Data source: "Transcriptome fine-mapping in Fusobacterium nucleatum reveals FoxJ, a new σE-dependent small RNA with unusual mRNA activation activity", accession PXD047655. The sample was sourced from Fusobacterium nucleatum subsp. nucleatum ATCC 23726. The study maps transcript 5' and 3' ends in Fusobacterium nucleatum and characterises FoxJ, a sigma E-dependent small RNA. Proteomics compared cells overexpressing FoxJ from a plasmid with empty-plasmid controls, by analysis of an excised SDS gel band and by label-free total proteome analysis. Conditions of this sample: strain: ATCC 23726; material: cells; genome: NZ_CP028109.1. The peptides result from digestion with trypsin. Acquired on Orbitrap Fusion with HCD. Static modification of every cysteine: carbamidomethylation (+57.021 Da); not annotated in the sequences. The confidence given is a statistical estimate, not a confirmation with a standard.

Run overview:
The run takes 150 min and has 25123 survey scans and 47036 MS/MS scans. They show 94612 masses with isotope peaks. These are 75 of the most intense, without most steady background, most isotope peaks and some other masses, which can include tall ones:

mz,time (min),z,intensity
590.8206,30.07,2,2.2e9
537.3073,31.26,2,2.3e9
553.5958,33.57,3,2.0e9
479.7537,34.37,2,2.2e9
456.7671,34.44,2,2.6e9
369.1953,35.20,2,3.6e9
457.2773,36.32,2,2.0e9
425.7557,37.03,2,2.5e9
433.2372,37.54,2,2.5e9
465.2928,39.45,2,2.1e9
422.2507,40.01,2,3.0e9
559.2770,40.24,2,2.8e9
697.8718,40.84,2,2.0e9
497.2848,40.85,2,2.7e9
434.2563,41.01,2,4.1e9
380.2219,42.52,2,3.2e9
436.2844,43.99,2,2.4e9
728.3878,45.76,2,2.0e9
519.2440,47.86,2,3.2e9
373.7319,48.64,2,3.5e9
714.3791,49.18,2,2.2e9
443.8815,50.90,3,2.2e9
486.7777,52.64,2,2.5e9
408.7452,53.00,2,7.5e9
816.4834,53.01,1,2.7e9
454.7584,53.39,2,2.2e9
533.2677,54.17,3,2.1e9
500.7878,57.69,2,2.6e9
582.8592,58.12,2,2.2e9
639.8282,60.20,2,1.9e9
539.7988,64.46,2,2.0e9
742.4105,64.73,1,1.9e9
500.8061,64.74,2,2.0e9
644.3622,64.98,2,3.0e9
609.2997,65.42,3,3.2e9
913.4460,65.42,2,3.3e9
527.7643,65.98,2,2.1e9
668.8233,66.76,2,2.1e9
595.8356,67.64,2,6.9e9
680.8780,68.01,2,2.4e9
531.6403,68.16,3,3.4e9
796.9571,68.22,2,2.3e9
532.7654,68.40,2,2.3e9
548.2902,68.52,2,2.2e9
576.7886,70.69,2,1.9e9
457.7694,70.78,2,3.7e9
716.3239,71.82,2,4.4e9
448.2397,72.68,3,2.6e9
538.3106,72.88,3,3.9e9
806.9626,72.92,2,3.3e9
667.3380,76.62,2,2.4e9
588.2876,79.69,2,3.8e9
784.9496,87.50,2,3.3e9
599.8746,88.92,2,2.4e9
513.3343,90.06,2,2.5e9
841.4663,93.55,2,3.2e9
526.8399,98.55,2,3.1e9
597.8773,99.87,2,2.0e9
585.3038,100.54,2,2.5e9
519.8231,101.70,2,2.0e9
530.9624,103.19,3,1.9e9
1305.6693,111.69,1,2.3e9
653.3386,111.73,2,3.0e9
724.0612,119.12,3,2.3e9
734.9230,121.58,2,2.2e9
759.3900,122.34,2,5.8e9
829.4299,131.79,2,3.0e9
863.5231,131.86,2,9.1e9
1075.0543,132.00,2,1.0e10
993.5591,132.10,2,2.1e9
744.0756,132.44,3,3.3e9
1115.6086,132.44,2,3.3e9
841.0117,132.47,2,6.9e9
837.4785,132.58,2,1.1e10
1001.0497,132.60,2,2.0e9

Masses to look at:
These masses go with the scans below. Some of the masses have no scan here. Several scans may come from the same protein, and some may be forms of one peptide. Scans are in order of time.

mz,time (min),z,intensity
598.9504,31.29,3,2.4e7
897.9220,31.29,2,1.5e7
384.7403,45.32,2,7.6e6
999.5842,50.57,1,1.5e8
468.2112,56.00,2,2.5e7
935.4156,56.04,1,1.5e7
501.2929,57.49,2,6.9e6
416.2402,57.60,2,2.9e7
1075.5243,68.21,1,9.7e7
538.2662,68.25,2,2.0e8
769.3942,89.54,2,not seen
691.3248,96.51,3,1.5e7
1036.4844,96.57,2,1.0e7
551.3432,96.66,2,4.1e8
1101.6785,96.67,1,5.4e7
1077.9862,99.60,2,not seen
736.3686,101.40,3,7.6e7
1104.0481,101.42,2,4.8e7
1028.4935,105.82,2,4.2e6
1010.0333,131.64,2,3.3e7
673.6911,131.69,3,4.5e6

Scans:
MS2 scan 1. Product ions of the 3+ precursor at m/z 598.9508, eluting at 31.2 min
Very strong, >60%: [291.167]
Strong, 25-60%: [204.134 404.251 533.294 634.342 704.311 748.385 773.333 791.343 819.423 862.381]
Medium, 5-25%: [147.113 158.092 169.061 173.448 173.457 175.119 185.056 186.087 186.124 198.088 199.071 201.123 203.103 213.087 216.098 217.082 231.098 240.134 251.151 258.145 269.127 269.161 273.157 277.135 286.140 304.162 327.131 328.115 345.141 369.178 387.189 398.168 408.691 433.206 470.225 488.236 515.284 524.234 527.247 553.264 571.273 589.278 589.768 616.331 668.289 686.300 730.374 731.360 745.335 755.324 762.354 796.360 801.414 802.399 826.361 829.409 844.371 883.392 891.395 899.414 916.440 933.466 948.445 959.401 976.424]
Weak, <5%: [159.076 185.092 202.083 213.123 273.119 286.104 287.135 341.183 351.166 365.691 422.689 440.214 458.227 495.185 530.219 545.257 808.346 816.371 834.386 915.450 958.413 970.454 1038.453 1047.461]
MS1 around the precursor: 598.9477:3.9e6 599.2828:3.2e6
Best candidate: KEETTDSANANTEISGK (prob. 0.99)
Fragment ions: {"147.113": "y1", "158.092": "int. AN-CO", "159.076": "int. SA", "185.092": "b3-H2O^2", "186.087": "int. AN", "186.124": "y2-H2O", "198.088": "int. NT-H2O", "199.071": "int. TD-H2O", "201.123": "int. IS", "203.103": "int. TT", "204.134": "y2", "213.087": "int. ET-H2O", "216.098": "int. NT", "217.082": "int. TD", "231.098": "int. ET", "240.134": "b2-H2O", "258.145": "b2", "269.127": "int. ANT-H2O", "273.119": "int. SAN", "273.157": "y3-H2O", "286.140": "b5-H2O^2", "287.135": "int. ANT", "291.167": "y3", "327.131": "int. NTE-H2O", "345.141": "int. NTE", "365.691": "y7-H2O^2", "369.178": "b3-H2O", "387.189": "b3", "404.251": "y4", "422.689": "b8-H2O^2", "458.227": "y9-H2O^2", "470.225": "b4-H2O", "488.236": "b4", "515.284": "y5-H2O", "524.234": "b10^2", "533.294": "y5", "571.273": "b5-H2O", "589.278": "b5", "616.331": "y6-H2O", "634.342": "y6", "686.300": "b6-H2O", "704.311": "b6", "730.374": "y7-H2O", "731.360": "y7-NH3", "748.385": "y7", "773.333": "b7-H2O", "791.343": "b7", "796.360": "b15^2", "801.414": "y8-H2O", "802.399": "y8-NH3", "819.423": "y8", "834.386": "a8", "844.371": "b8-H2O", "862.381": "b8", "915.450": "y9-H2O", "916.440": "y9-NH3", "933.466": "y9", "958.413": "b9-H2O", "959.401": "b9-NH3", "976.424": "b9", "1047.461": "b10"}

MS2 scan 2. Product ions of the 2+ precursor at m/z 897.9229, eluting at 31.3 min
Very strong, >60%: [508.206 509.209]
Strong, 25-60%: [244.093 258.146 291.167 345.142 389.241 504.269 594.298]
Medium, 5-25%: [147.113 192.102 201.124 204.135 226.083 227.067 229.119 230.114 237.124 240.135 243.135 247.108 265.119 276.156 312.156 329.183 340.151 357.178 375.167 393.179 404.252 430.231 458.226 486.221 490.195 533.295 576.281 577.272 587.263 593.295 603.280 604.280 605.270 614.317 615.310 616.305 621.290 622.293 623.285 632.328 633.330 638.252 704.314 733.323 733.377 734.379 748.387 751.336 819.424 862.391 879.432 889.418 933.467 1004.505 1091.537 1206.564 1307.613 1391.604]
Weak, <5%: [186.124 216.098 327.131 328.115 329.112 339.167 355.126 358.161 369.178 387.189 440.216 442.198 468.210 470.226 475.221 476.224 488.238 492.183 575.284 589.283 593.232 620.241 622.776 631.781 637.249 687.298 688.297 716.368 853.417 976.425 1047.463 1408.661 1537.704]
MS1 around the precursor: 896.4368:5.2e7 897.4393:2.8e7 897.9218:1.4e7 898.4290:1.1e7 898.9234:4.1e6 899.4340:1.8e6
Same neutral mass as scan 1, at another charge and at about the same time. The peaks in common include scan 1's y1, y2, y3, y4, y5, y7, y8 and y9.
Best candidate: KEETTDSANANTEISGK (prob. 0.99)
Fragment ions: {"147.113": "y1", "186.124": "y2-H2O", "204.135": "y2", "240.135": "b2-H2O", "258.146": "b2", "291.167": "y3", "327.131": "int. NTE-H2O", "345.142": "int. NTE", "369.178": "b3-H2O", "387.189": "b3", "404.252": "y4", "458.226": "int. NTEI", "470.226": "b4-H2O", "488.238": "b4", "533.295": "y5", "589.283": "b5", "622.776": "b12-H2O^2", "631.781": "b12^2", "687.298": "b13-H2O^2", "704.314": "b6", "748.387": "y7", "819.424": "y8", "889.418": "precursor-NH3^2", "933.467": "y9", "976.425": "b9", "1004.505": "y10", "1047.463": "b10", "1091.537": "y11", "1206.564": "y12", "1307.613": "y13", "1391.604": "b13", "1408.661": "y14", "1537.704": "y15"}

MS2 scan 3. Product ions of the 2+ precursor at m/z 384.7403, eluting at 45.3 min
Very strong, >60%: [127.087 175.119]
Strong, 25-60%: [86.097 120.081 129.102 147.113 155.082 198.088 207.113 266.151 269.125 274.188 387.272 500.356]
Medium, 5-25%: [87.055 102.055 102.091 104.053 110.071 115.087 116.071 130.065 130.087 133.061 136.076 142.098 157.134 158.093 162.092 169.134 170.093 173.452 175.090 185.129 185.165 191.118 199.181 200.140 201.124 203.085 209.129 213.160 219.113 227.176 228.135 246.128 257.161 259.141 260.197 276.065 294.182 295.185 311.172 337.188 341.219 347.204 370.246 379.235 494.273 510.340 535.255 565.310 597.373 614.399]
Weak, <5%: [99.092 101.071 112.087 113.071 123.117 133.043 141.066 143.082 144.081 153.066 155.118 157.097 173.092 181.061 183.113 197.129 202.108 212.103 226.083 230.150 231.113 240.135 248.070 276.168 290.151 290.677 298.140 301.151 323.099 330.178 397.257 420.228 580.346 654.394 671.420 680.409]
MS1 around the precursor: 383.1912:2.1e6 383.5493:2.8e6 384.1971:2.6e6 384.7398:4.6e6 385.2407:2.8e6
Best candidate: not identified

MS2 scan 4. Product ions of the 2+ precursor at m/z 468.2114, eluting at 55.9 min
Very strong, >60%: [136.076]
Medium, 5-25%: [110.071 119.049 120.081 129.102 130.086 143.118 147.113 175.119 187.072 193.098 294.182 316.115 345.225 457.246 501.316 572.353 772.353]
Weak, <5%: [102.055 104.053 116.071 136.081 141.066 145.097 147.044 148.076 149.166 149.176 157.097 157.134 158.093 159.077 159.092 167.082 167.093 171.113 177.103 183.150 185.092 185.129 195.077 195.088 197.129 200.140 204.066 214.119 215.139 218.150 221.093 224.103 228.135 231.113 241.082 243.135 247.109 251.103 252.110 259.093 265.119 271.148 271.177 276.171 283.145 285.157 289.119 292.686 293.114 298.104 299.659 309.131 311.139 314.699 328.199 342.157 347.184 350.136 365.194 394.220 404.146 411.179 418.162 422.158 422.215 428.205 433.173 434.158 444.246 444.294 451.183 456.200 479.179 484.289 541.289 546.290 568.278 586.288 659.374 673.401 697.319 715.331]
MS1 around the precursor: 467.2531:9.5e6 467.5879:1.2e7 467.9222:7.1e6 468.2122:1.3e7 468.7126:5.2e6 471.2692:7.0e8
Best candidate: YGEEYFK (prob. 0.99)
Fragment ions: {"102.055": "imm. E", "120.081": "imm. F", "129.102": "y1-H2O", "130.086": "y1-NH3", "136.076": "imm. Y", "147.113": "y1", "159.077": "int. GE-CO", "187.072": "int. GE", "193.098": "a2", "221.093": "b2", "241.082": "int. EE-H2O", "259.093": "int. EE", "265.119": "int. EY-CO", "276.171": "y2-H2O", "283.145": "int. YF-CO", "293.114": "int. EY", "294.182": "y2", "298.104": "int. GEE-H2O", "311.139": "int. YF", "316.115": "int. GEE", "350.136": "b3", "404.146": "int. EEY-H2O", "422.158": "int. EEY", "451.183": "a4", "457.246": "y3", "479.179": "b4", "568.278": "y4-H2O", "586.288": "y4", "697.319": "y5-H2O", "715.331": "y5", "772.353": "y6"}

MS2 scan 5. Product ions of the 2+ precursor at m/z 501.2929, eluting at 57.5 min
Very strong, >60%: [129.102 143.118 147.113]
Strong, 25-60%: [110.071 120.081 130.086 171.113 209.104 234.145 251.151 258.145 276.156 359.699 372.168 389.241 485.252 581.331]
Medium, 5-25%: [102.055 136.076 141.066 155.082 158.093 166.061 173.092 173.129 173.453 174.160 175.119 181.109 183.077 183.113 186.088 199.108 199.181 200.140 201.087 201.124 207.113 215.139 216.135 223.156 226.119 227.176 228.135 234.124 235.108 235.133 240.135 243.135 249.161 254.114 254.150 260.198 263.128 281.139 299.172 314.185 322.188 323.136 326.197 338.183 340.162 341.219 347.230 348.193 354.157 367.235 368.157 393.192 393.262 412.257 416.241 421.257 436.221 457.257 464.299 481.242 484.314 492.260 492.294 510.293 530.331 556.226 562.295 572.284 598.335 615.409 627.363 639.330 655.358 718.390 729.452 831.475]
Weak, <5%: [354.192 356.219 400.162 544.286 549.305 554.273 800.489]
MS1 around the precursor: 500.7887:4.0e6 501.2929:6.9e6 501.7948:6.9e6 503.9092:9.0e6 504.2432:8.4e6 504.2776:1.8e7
Best candidate: GILHAYLSK (prob. 0.99)
Fragment ions: {"110.071": "imm. H", "129.102": "y1-H2O", "130.086": "y1-NH3", "136.076": "imm. Y", "143.118": "a2", "147.113": "y1", "171.113": "b2", "216.135": "y2-H2O", "234.145": "y2", "322.188": "int. LHA", "347.230": "y3", "348.193": "int. AYL", "359.699": "y6^2", "372.168": "int. HAY", "393.262": "a4", "416.241": "y7^2", "421.257": "b4", "464.299": "a5", "485.252": "int. LHAY", "492.294": "b5", "510.293": "y4", "581.331": "y5", "627.363": "a6", "655.358": "b6", "718.390": "y6", "831.475": "y7"}
Likely interfering peptide: EAANIILEK/2 at m/z 500.79, with b2 201.087, y2 276.156, y3 389.241, y5 615.409, y6 729.452, y7 800.489

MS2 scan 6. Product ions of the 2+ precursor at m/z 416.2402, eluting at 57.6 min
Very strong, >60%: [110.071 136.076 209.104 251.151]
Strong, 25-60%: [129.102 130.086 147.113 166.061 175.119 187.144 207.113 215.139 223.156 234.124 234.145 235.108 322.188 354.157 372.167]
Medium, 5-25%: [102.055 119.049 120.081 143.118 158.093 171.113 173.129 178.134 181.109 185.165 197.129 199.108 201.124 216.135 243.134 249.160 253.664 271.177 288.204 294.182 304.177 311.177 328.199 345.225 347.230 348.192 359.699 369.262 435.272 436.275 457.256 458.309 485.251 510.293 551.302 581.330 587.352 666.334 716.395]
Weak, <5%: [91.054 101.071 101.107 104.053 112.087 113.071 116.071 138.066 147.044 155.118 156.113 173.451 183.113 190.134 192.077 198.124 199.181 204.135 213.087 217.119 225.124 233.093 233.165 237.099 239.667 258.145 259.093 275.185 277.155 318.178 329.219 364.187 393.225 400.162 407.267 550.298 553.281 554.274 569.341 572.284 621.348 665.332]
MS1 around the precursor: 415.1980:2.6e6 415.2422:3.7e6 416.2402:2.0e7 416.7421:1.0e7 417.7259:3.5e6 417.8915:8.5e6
Against scan 5, this peptide measures about 170.11 Da lighter. Recurring here: that scan's y1, y2, y3, y4, y5 and y6^2. Shifted by that mass: that scan's b4 to 251.151 (b2 here), b5 to 322.188 (b3 here), b6 to 485.251 (b4 here).
Best candidate: LHAYLSK (prob. 0.99)
Fragment ions: {"101.107": "imm. K", "110.071": "imm. H", "129.102": "y1-H2O", "130.086": "y1-NH3", "136.076": "imm. Y", "147.113": "y1", "173.129": "int. LS-CO", "181.109": "int. HA-CO", "183.113": "int. LS-H2O", "201.124": "int. LS", "207.113": "int. AY-CO", "209.104": "int. HA", "216.135": "y2-H2O", "217.119": "y2-NH3", "223.156": "a2", "234.124": "b4-H2O^2", "234.145": "y2", "235.108": "int. AY", "249.160": "int. YL-CO", "251.151": "b2", "277.155": "int. YL", "304.177": "b3-H2O", "322.188": "b3", "329.219": "y3-H2O", "347.230": "y3", "348.192": "int. AYL", "359.699": "y6^2", "364.187": "int. YLS", "372.167": "int. HAY", "457.256": "a4", "485.251": "b4", "510.293": "y4", "581.330": "y5"}

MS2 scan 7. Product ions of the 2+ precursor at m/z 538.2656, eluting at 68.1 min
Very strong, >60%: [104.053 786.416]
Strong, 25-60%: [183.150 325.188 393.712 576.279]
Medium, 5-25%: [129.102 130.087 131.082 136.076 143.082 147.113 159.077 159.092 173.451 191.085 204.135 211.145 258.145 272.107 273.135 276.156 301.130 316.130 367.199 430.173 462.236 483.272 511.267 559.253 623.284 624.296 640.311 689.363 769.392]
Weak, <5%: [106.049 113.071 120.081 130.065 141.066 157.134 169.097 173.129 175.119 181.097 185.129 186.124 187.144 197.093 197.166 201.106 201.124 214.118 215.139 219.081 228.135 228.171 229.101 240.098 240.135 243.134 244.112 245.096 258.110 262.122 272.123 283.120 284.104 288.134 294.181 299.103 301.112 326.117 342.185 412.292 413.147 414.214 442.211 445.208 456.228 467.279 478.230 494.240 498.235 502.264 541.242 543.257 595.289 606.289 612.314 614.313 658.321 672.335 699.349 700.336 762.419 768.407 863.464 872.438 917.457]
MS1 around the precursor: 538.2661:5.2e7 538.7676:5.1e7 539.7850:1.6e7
Best candidate: ASMPINWEK (prob. 0.99)
Fragment ions: {"104.053": "imm. M", "129.102": "y1-H2O", "130.087": "y1-NH3", "131.082": "a2", "141.066": "b2-H2O", "147.113": "y1", "159.077": "b2", "159.092": "imm. W", "183.150": "int. PI-CO", "191.085": "int. SM-CO", "201.106": "int. MP-CO", "211.145": "int. PI", "219.081": "int. SM", "228.135": "int. IN", "229.101": "int. MP", "258.145": "y2-H2O", "262.122": "a3", "272.107": "b3-H2O", "273.135": "int. NW-CO", "276.156": "y2", "288.134": "int. WE-CO", "301.130": "int. NW", "316.130": "int. WE", "325.188": "int. PIN", "342.185": "int. MPI", "393.712": "y6^2", "414.214": "int. INW", "430.173": "int. NWE", "445.208": "y3-NH3", "456.228": "int. MPIN", "462.236": "y3", "494.240": "y8-NH3^2", "511.267": "int. PINW", "543.257": "int. INWE", "559.253": "y4-NH3", "576.279": "y4", "640.311": "int. PINWE", "672.335": "y5-NH3", "689.363": "y5", "768.407": "y6-H2O", "769.392": "y6-NH3", "786.416": "y6", "917.457": "y7"}
Likely interfering peptide: KLGLTEDDIEQYGK/3 at m/z 536.94, with y2 204.135, y3 367.199, b4 412.292, y5 624.296, b8 872.438

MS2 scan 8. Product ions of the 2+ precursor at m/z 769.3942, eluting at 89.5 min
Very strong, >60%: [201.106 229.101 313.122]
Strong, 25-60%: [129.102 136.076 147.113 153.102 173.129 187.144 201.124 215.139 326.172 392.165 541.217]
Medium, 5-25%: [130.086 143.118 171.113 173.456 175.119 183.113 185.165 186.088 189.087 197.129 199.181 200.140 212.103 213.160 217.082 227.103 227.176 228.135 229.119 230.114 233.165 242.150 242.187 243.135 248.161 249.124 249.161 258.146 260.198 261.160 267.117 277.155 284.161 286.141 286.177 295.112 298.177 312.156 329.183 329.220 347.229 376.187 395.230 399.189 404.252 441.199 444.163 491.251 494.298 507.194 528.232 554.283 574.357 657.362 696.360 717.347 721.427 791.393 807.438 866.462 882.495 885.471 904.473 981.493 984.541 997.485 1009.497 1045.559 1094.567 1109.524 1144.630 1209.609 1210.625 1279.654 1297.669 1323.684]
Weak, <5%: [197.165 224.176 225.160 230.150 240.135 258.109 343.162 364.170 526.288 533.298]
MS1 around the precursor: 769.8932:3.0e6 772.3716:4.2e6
Best candidate: SIQENNMFNISIK (prob. 0.90)
Fragment ions: {"129.102": "y1-H2O", "130.086": "y1-NH3", "147.113": "y1", "173.129": "a2", "183.113": "b2-H2O", "201.124": "b2", "260.198": "y2", "312.156": "b3-NH3", "329.183": "b3", "329.220": "y3-H2O", "347.229": "y3", "441.199": "b4-NH3", "574.357": "y5", "721.427": "y6"}
Likely interfering peptide: KLSPEVDIYVFTK/2 at m/z 769.93, with b2 242.187, y2 248.161, y3 395.230, y4 494.298, y5 657.362, b8 882.495, y7 885.471, y8 984.541, b9 1045.559, b10 1144.630, y11 1297.669

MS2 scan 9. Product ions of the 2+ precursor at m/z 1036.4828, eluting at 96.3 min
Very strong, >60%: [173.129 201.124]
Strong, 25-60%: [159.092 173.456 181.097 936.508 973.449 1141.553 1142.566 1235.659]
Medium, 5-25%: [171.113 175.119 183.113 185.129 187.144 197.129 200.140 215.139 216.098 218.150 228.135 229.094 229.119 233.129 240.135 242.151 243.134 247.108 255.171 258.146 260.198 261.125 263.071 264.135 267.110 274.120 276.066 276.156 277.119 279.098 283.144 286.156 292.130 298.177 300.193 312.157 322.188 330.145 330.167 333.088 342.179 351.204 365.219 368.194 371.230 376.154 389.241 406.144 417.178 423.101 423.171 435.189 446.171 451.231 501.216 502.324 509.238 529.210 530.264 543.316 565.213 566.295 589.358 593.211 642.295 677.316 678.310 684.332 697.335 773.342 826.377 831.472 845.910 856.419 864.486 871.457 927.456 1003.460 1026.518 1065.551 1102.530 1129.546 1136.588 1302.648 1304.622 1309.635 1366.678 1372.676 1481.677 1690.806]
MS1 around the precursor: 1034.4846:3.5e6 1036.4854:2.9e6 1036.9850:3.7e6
Best candidate: LGCDM[+15.9949]LMVAEPSYSLELK (prob. 0.85)
Fragment ions: {"171.113": "b2", "260.198": "y2", "371.230": "y3-H2O", "389.241": "y3", "446.171": "b4", "502.324": "y4", "529.210": "b5-CH4SO", "565.213": "a5", "589.358": "y5", "593.211": "b5", "642.295": "b6-CH4SO", "936.508": "y8", "1065.551": "y9", "1136.588": "y10", "1235.659": "y11"}

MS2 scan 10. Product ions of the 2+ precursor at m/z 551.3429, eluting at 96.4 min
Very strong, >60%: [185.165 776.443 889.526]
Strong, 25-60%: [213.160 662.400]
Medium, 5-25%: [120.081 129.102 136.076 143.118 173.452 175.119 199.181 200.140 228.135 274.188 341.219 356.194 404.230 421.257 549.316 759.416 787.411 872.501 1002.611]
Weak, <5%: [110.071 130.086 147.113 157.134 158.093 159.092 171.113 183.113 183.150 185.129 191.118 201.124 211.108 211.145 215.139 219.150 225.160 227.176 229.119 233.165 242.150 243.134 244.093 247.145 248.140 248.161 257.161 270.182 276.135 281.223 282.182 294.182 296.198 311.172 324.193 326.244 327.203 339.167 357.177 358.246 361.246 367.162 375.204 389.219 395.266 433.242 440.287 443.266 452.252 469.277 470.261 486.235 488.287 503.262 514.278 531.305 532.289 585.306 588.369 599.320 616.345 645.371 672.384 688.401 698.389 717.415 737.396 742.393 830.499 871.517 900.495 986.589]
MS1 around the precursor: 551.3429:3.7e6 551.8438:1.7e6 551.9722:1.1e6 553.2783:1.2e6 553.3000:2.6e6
Best candidate: VIINLQFVR (prob. 0.99)
Fragment ions: {"120.081": "imm. F", "158.093": "y1-NH3", "175.119": "y1", "185.165": "a2", "199.181": "int. II-CO", "200.140": "int. IN-CO", "213.160": "b2", "219.150": "int. FV-CO", "227.176": "int. II", "228.135": "int. IN", "242.150": "int. LQ", "247.145": "int. FV", "248.140": "int. QF-CO", "257.161": "y2-NH3", "274.188": "y2", "276.135": "int. QF", "326.244": "b3", "341.219": "int. IIN", "356.194": "int. NLQ", "375.204": "int. QFV", "389.219": "int. LQF", "404.230": "y3-NH3", "421.257": "y3", "440.287": "b4", "469.277": "int. INLQ", "488.287": "int. LQFV", "503.262": "int. NLQF", "531.305": "y4-H2O", "532.289": "y4-NH3", "549.316": "y4", "645.371": "y5-NH3", "662.400": "y5", "759.416": "y6-NH3", "776.443": "y6", "872.501": "y7-NH3", "889.526": "y7", "1002.611": "y8"}

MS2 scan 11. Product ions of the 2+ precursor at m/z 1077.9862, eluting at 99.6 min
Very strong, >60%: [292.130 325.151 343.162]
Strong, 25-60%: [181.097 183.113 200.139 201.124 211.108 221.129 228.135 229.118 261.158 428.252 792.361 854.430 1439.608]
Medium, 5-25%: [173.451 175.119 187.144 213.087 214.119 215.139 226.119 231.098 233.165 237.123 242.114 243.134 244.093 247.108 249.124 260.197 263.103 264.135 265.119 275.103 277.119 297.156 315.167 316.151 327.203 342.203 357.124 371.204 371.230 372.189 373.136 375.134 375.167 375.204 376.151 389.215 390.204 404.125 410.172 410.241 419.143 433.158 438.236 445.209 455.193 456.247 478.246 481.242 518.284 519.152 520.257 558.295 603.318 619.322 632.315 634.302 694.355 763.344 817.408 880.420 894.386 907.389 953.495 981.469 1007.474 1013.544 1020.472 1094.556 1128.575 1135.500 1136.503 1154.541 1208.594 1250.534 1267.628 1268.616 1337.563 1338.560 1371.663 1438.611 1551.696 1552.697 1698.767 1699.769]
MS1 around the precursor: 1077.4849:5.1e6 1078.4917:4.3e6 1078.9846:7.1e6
Best candidate: TFFDTGDYNITADQLYDR (prob. 0.90)
Fragment ions: {"175.119": "y1", "221.129": "a2", "249.124": "b2", "694.355": "y5", "792.361": "y6-NH3", "880.420": "y7", "981.469": "y8", "1094.556": "y9", "1208.594": "y10", "1371.663": "y11"}
Likely interfering peptide: YQYTESDIFLMENMQNK/2 at m/z 1077.48, with y2 261.158, b2 292.130, y3 389.215, b3 455.193, y4 520.257, y5 634.302, y6 763.344, y7 894.386, y8 1007.474, y9 1154.541, y10 1267.628, y14 1699.769

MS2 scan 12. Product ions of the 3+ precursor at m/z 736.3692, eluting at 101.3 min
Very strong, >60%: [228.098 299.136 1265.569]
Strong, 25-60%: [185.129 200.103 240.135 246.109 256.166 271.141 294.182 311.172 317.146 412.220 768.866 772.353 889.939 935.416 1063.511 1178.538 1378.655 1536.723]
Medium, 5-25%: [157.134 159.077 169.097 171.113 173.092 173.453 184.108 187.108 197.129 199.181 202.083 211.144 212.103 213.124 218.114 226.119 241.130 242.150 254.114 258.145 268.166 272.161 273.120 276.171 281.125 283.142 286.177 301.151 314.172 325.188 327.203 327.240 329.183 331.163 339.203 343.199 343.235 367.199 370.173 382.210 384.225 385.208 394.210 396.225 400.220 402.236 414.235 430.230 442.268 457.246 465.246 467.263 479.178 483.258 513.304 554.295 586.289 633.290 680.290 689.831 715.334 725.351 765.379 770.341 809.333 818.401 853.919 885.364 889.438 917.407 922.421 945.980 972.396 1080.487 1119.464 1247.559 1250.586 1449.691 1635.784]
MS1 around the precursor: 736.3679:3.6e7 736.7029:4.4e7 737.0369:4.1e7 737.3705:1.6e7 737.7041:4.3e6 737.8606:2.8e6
Against scan 4, this peptide measures about 1271.68 Da heavier. Recurring here: that scan's y2, y3, y4, y5 and y6.
Best candidate: SGTALAAVSALSDKYGEEYFK (prob. 0.99)
Fragment ions: {"157.134": "int. AL-CO", "159.077": "int. GT", "169.097": "int. VS-H2O", "171.113": "int. AV", "173.092": "int. TA", "185.129": "int. AL", "187.108": "int. VS", "218.114": "a3", "228.098": "b3-H2O", "240.135": "int. AVS-H2O", "242.150": "int. AAV", "246.109": "b3", "256.166": "int. ALA", "258.145": "int. AVS", "268.166": "int. TAL-H2O", "272.161": "int. SAL", "276.171": "y2-H2O", "286.177": "int. TAL", "294.182": "y2", "299.136": "b4-H2O", "317.146": "b4", "327.203": "int. ALAA", "329.183": "int. AAVS", "331.163": "int. SDK", "343.199": "int. GTAL", "402.236": "a5", "412.220": "b5-H2O", "430.230": "b5", "457.246": "y3", "479.178": "int. YGEE", "483.258": "b6-H2O", "554.295": "b7-H2O", "586.289": "y4", "633.290": "y10^2", "689.831": "y11^2", "715.334": "y5", "725.351": "y12^2", "768.866": "y13^2", "772.353": "y6", "818.401": "y14^2", "853.919": "y15^2", "889.438": "y16^2", "889.939": "y16^2 iso1", "917.407": "y7-H2O", "935.416": "y7", "945.980": "y17^2", "1063.511": "y8", "1178.538": "y9", "1247.559": "y10-H2O", "1265.569": "y10", "1378.655": "y11", "1449.691": "y12", "1536.723": "y13", "1635.784": "y14"}

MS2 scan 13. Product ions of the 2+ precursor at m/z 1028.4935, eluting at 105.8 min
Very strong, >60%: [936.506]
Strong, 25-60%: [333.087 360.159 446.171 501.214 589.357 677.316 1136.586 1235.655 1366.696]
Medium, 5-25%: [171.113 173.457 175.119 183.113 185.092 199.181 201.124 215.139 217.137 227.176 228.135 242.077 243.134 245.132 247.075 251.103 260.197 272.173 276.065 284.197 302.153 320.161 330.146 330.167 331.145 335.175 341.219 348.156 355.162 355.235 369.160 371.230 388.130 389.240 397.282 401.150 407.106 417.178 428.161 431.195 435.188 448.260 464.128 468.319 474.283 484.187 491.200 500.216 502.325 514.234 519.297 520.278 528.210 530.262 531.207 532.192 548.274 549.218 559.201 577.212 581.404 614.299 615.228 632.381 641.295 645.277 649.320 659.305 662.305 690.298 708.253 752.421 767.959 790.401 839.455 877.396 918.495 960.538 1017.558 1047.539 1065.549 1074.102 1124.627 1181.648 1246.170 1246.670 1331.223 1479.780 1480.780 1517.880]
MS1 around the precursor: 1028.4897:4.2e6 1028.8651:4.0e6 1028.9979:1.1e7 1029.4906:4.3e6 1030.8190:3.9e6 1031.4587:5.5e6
Against scan 9, the neutral mass is about 15.98 Da lighter. Recurring here: that scan's y2, y3, y4, y5, y8, y9, y10 and y11.
Best candidate: LGCDMLMVAEPSYSLELK (prob. 0.99)
Fragment ions: {"171.113": "b2", "260.197": "y2", "302.153": "int. MVA", "330.146": "int. PSY-H2O", "330.167": "int. SLE", "331.145": "b3", "333.087": "int. GCD", "348.156": "int. PSY", "360.159": "int. DML", "371.230": "y3-H2O", "389.240": "y3", "407.106": "int. CDM", "428.161": "b4-H2O", "431.195": "int. MVAE", "435.188": "int. PSYS", "446.171": "b4", "464.128": "int. GCDM", "491.200": "int. DMLM", "502.325": "y4", "548.274": "int. PSYSL", "549.218": "a5", "559.201": "b5-H2O", "577.212": "b5", "589.357": "y5", "662.305": "a6", "677.316": "int. PSYSLE", "690.298": "b6", "752.421": "y6", "839.455": "y7", "918.495": "y8-H2O", "936.506": "y8", "1047.539": "y9-H2O", "1065.549": "y9", "1136.586": "y10", "1235.655": "y11", "1366.696": "y12", "1479.780": "y13", "1480.780": "y13 iso1"}

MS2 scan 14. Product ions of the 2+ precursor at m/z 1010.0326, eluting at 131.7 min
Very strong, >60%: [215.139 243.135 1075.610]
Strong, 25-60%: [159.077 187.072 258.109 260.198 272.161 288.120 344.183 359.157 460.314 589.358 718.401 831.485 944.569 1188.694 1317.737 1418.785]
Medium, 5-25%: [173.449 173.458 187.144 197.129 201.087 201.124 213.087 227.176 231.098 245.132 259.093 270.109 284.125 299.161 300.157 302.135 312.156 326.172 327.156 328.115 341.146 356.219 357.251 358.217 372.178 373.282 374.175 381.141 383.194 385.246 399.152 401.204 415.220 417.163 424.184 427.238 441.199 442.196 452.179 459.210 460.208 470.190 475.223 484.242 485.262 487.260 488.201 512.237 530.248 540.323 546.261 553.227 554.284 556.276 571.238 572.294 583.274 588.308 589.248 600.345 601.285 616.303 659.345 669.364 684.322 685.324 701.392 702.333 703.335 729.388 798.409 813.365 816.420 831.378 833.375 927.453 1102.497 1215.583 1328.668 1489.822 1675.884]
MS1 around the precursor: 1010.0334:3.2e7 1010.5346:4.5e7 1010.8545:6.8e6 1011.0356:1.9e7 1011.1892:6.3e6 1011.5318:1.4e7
Best candidate: LETGEATEIMILEESILK (prob. 0.99)
Fragment ions: {"159.077": "int. TG", "187.072": "int. GE", "201.087": "int. EA", "201.124": "int. SI", "213.087": "int. ET-H2O", "215.139": "a2", "227.176": "int. IL", "231.098": "int. ET", "243.135": "b2", "245.132": "int. IM", "258.109": "int. GEA", "259.093": "int. EE", "260.198": "y2", "270.109": "int. ETG-H2O", "284.125": "int. EAT-H2O", "288.120": "int. ETG", "302.135": "int. EAT", "326.172": "b3-H2O", "344.183": "b3", "356.219": "int. ILE", "358.217": "int. IMI", "359.157": "int. TGEA", "372.178": "int. LEE", "373.282": "y3", "374.175": "int. EIM", "383.194": "b4-H2O", "401.204": "b4", "415.220": "int. ATEI", "417.163": "int. ETGE", "459.210": "int. LEES", "460.314": "y4", "475.223": "int. TEIM", "485.262": "int. ILEE", "487.260": "int. EIMI", "512.237": "b5-H2O", "530.248": "b5", "583.274": "b6-H2O", "589.358": "y5", "601.285": "b6", "684.322": "b7-H2O", "702.333": "b7", "718.401": "y6", "813.365": "b8-H2O", "831.378": "b8", "831.485": "y7", "944.569": "y8", "1075.610": "y9", "1188.694": "y10", "1317.737": "y11", "1418.785": "y12", "1489.822": "y13", "1675.884": "y15"}

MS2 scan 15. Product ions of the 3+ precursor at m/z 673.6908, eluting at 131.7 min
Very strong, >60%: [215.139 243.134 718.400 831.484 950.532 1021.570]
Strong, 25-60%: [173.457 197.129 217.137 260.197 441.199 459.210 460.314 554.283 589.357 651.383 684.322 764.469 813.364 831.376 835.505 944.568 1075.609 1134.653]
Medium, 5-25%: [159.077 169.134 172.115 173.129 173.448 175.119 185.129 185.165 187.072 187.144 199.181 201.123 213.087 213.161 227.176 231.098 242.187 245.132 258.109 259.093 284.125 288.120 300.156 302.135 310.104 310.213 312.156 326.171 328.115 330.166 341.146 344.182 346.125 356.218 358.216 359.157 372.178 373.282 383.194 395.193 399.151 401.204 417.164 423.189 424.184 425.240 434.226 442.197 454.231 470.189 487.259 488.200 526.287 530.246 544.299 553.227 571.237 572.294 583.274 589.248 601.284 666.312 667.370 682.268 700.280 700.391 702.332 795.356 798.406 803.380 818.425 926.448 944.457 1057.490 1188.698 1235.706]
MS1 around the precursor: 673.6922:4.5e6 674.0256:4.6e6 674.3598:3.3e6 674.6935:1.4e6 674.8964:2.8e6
Same neutral mass as scan 14, at another charge and at about the same time. The peaks in common include that scan's y3, y4, y5, y6, y7, y8, y9 and y10.
Best candidate: LETGEATEIMILEESILK (prob. 0.99)
Fragment ions: {"159.077": "int. TG", "173.129": "int. SI-CO", "187.072": "int. GE", "187.144": "y3^2", "199.181": "int. IL-CO", "201.123": "int. SI", "213.087": "int. ET-H2O", "215.139": "a2", "217.137": "int. IM-CO", "227.176": "int. IL", "231.098": "int. ET", "242.187": "y2-H2O", "243.134": "b2", "245.132": "int. IM", "258.109": "int. GEA", "259.093": "int. EE", "260.197": "y2", "284.125": "int. EAT-H2O", "288.120": "int. ETG", "302.135": "int. EAT", "312.156": "int. ESI-H2O", "326.171": "b3-H2O", "328.115": "int. EES-H2O", "330.166": "int. ESI", "344.182": "b3", "346.125": "int. EES", "356.218": "int. ILE", "358.216": "int. IMI", "359.157": "int. TGEA", "372.178": "int. LEE", "373.282": "y3", "383.194": "b4-H2O", "401.204": "b4", "417.164": "int. ETGE", "459.210": "int. LEES", "460.314": "y4", "487.259": "int. EIMI", "530.246": "b5", "583.274": "b6-H2O", "589.357": "y5", "601.284": "b6", "684.322": "b7-H2O", "700.391": "y6-H2O", "702.332": "b7", "718.400": "y6", "803.380": "a8", "813.364": "b8-H2O", "831.376": "b8", "831.484": "y7", "926.448": "b9-H2O", "944.457": "b9", "944.568": "y8", "1057.490": "b10-H2O", "1075.609": "y9", "1188.698": "y10"}

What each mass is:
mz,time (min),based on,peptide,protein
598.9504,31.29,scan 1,KEETTDSANANTEISGK,"ABC transporter, solute-binding protein (D5RA86)"
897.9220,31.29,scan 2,KEETTDSANANTEISGK,"ABC transporter, solute-binding protein (D5RA86)"
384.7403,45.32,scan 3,unassigned,-
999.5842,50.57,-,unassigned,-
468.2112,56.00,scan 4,YGEEYFK,"ABC transporter, solute-binding protein (D5RA86)"
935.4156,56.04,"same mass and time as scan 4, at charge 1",YGEEYFK,"ABC transporter, solute-binding protein (D5RA86)"
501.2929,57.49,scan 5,GILHAYLSK,"ABC transporter, solute-binding protein (D5RA86)"
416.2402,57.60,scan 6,LHAYLSK,"ABC transporter, solute-binding protein (D5RA86)"
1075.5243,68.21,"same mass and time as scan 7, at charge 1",ASMPINWEK,"ABC transporter, solute-binding protein (D5RA86)"
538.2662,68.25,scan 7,ASMPINWEK,"ABC transporter, solute-binding protein (D5RA86)"
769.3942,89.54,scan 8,SIQENNMFNISIK,Uncharacterized protein (D5RCK3)
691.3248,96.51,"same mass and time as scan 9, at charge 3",LGCDM[+15.9949]LMVAEPSYSLELK,"ABC transporter, solute-binding protein (D5RA86)"
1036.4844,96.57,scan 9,LGCDM[+15.9949]LMVAEPSYSLELK,"ABC transporter, solute-binding protein (D5RA86)"
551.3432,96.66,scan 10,VIINLQFVR,Uncharacterized protein (D5RBQ6)
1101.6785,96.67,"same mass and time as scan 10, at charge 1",VIINLQFVR,Uncharacterized protein (D5RBQ6)
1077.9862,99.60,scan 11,TFFDTGDYNITADQLYDR,Uncharacterized protein (D5RCK3)
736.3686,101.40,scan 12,SGTALAAVSALSDKYGEEYFK,"ABC transporter, solute-binding protein (D5RA86)"
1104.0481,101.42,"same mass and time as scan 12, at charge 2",SGTALAAVSALSDKYGEEYFK,"ABC transporter, solute-binding protein (D5RA86)"
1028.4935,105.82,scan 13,LGCDMLMVAEPSYSLELK,"ABC transporter, solute-binding protein (D5RA86)"
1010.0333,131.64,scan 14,LETGEATEIMILEESILK,"ABC transporter, solute-binding protein (D5RA86)"
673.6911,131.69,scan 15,LETGEATEIMILEESILK,"ABC transporter, solute-binding protein (D5RA86)"

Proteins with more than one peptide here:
- Scans 1, 2, 4, 5, 6, 7, 9, 12, 13, 14 and 15: 8 peptides of ABC transporter, solute-binding protein (HMPREF0397_0121, D5RA86). These scans cover residues 26-42, 93-110, 113-121, 183-203, 222-239 and 324-332 of its 352 residues.
- Scans 8 and 11: 2 peptides of Uncharacterized protein (HMPREF0397_0938, D5RCK3). These scans cover residues 63-80 and 557-569 of its 595 residues.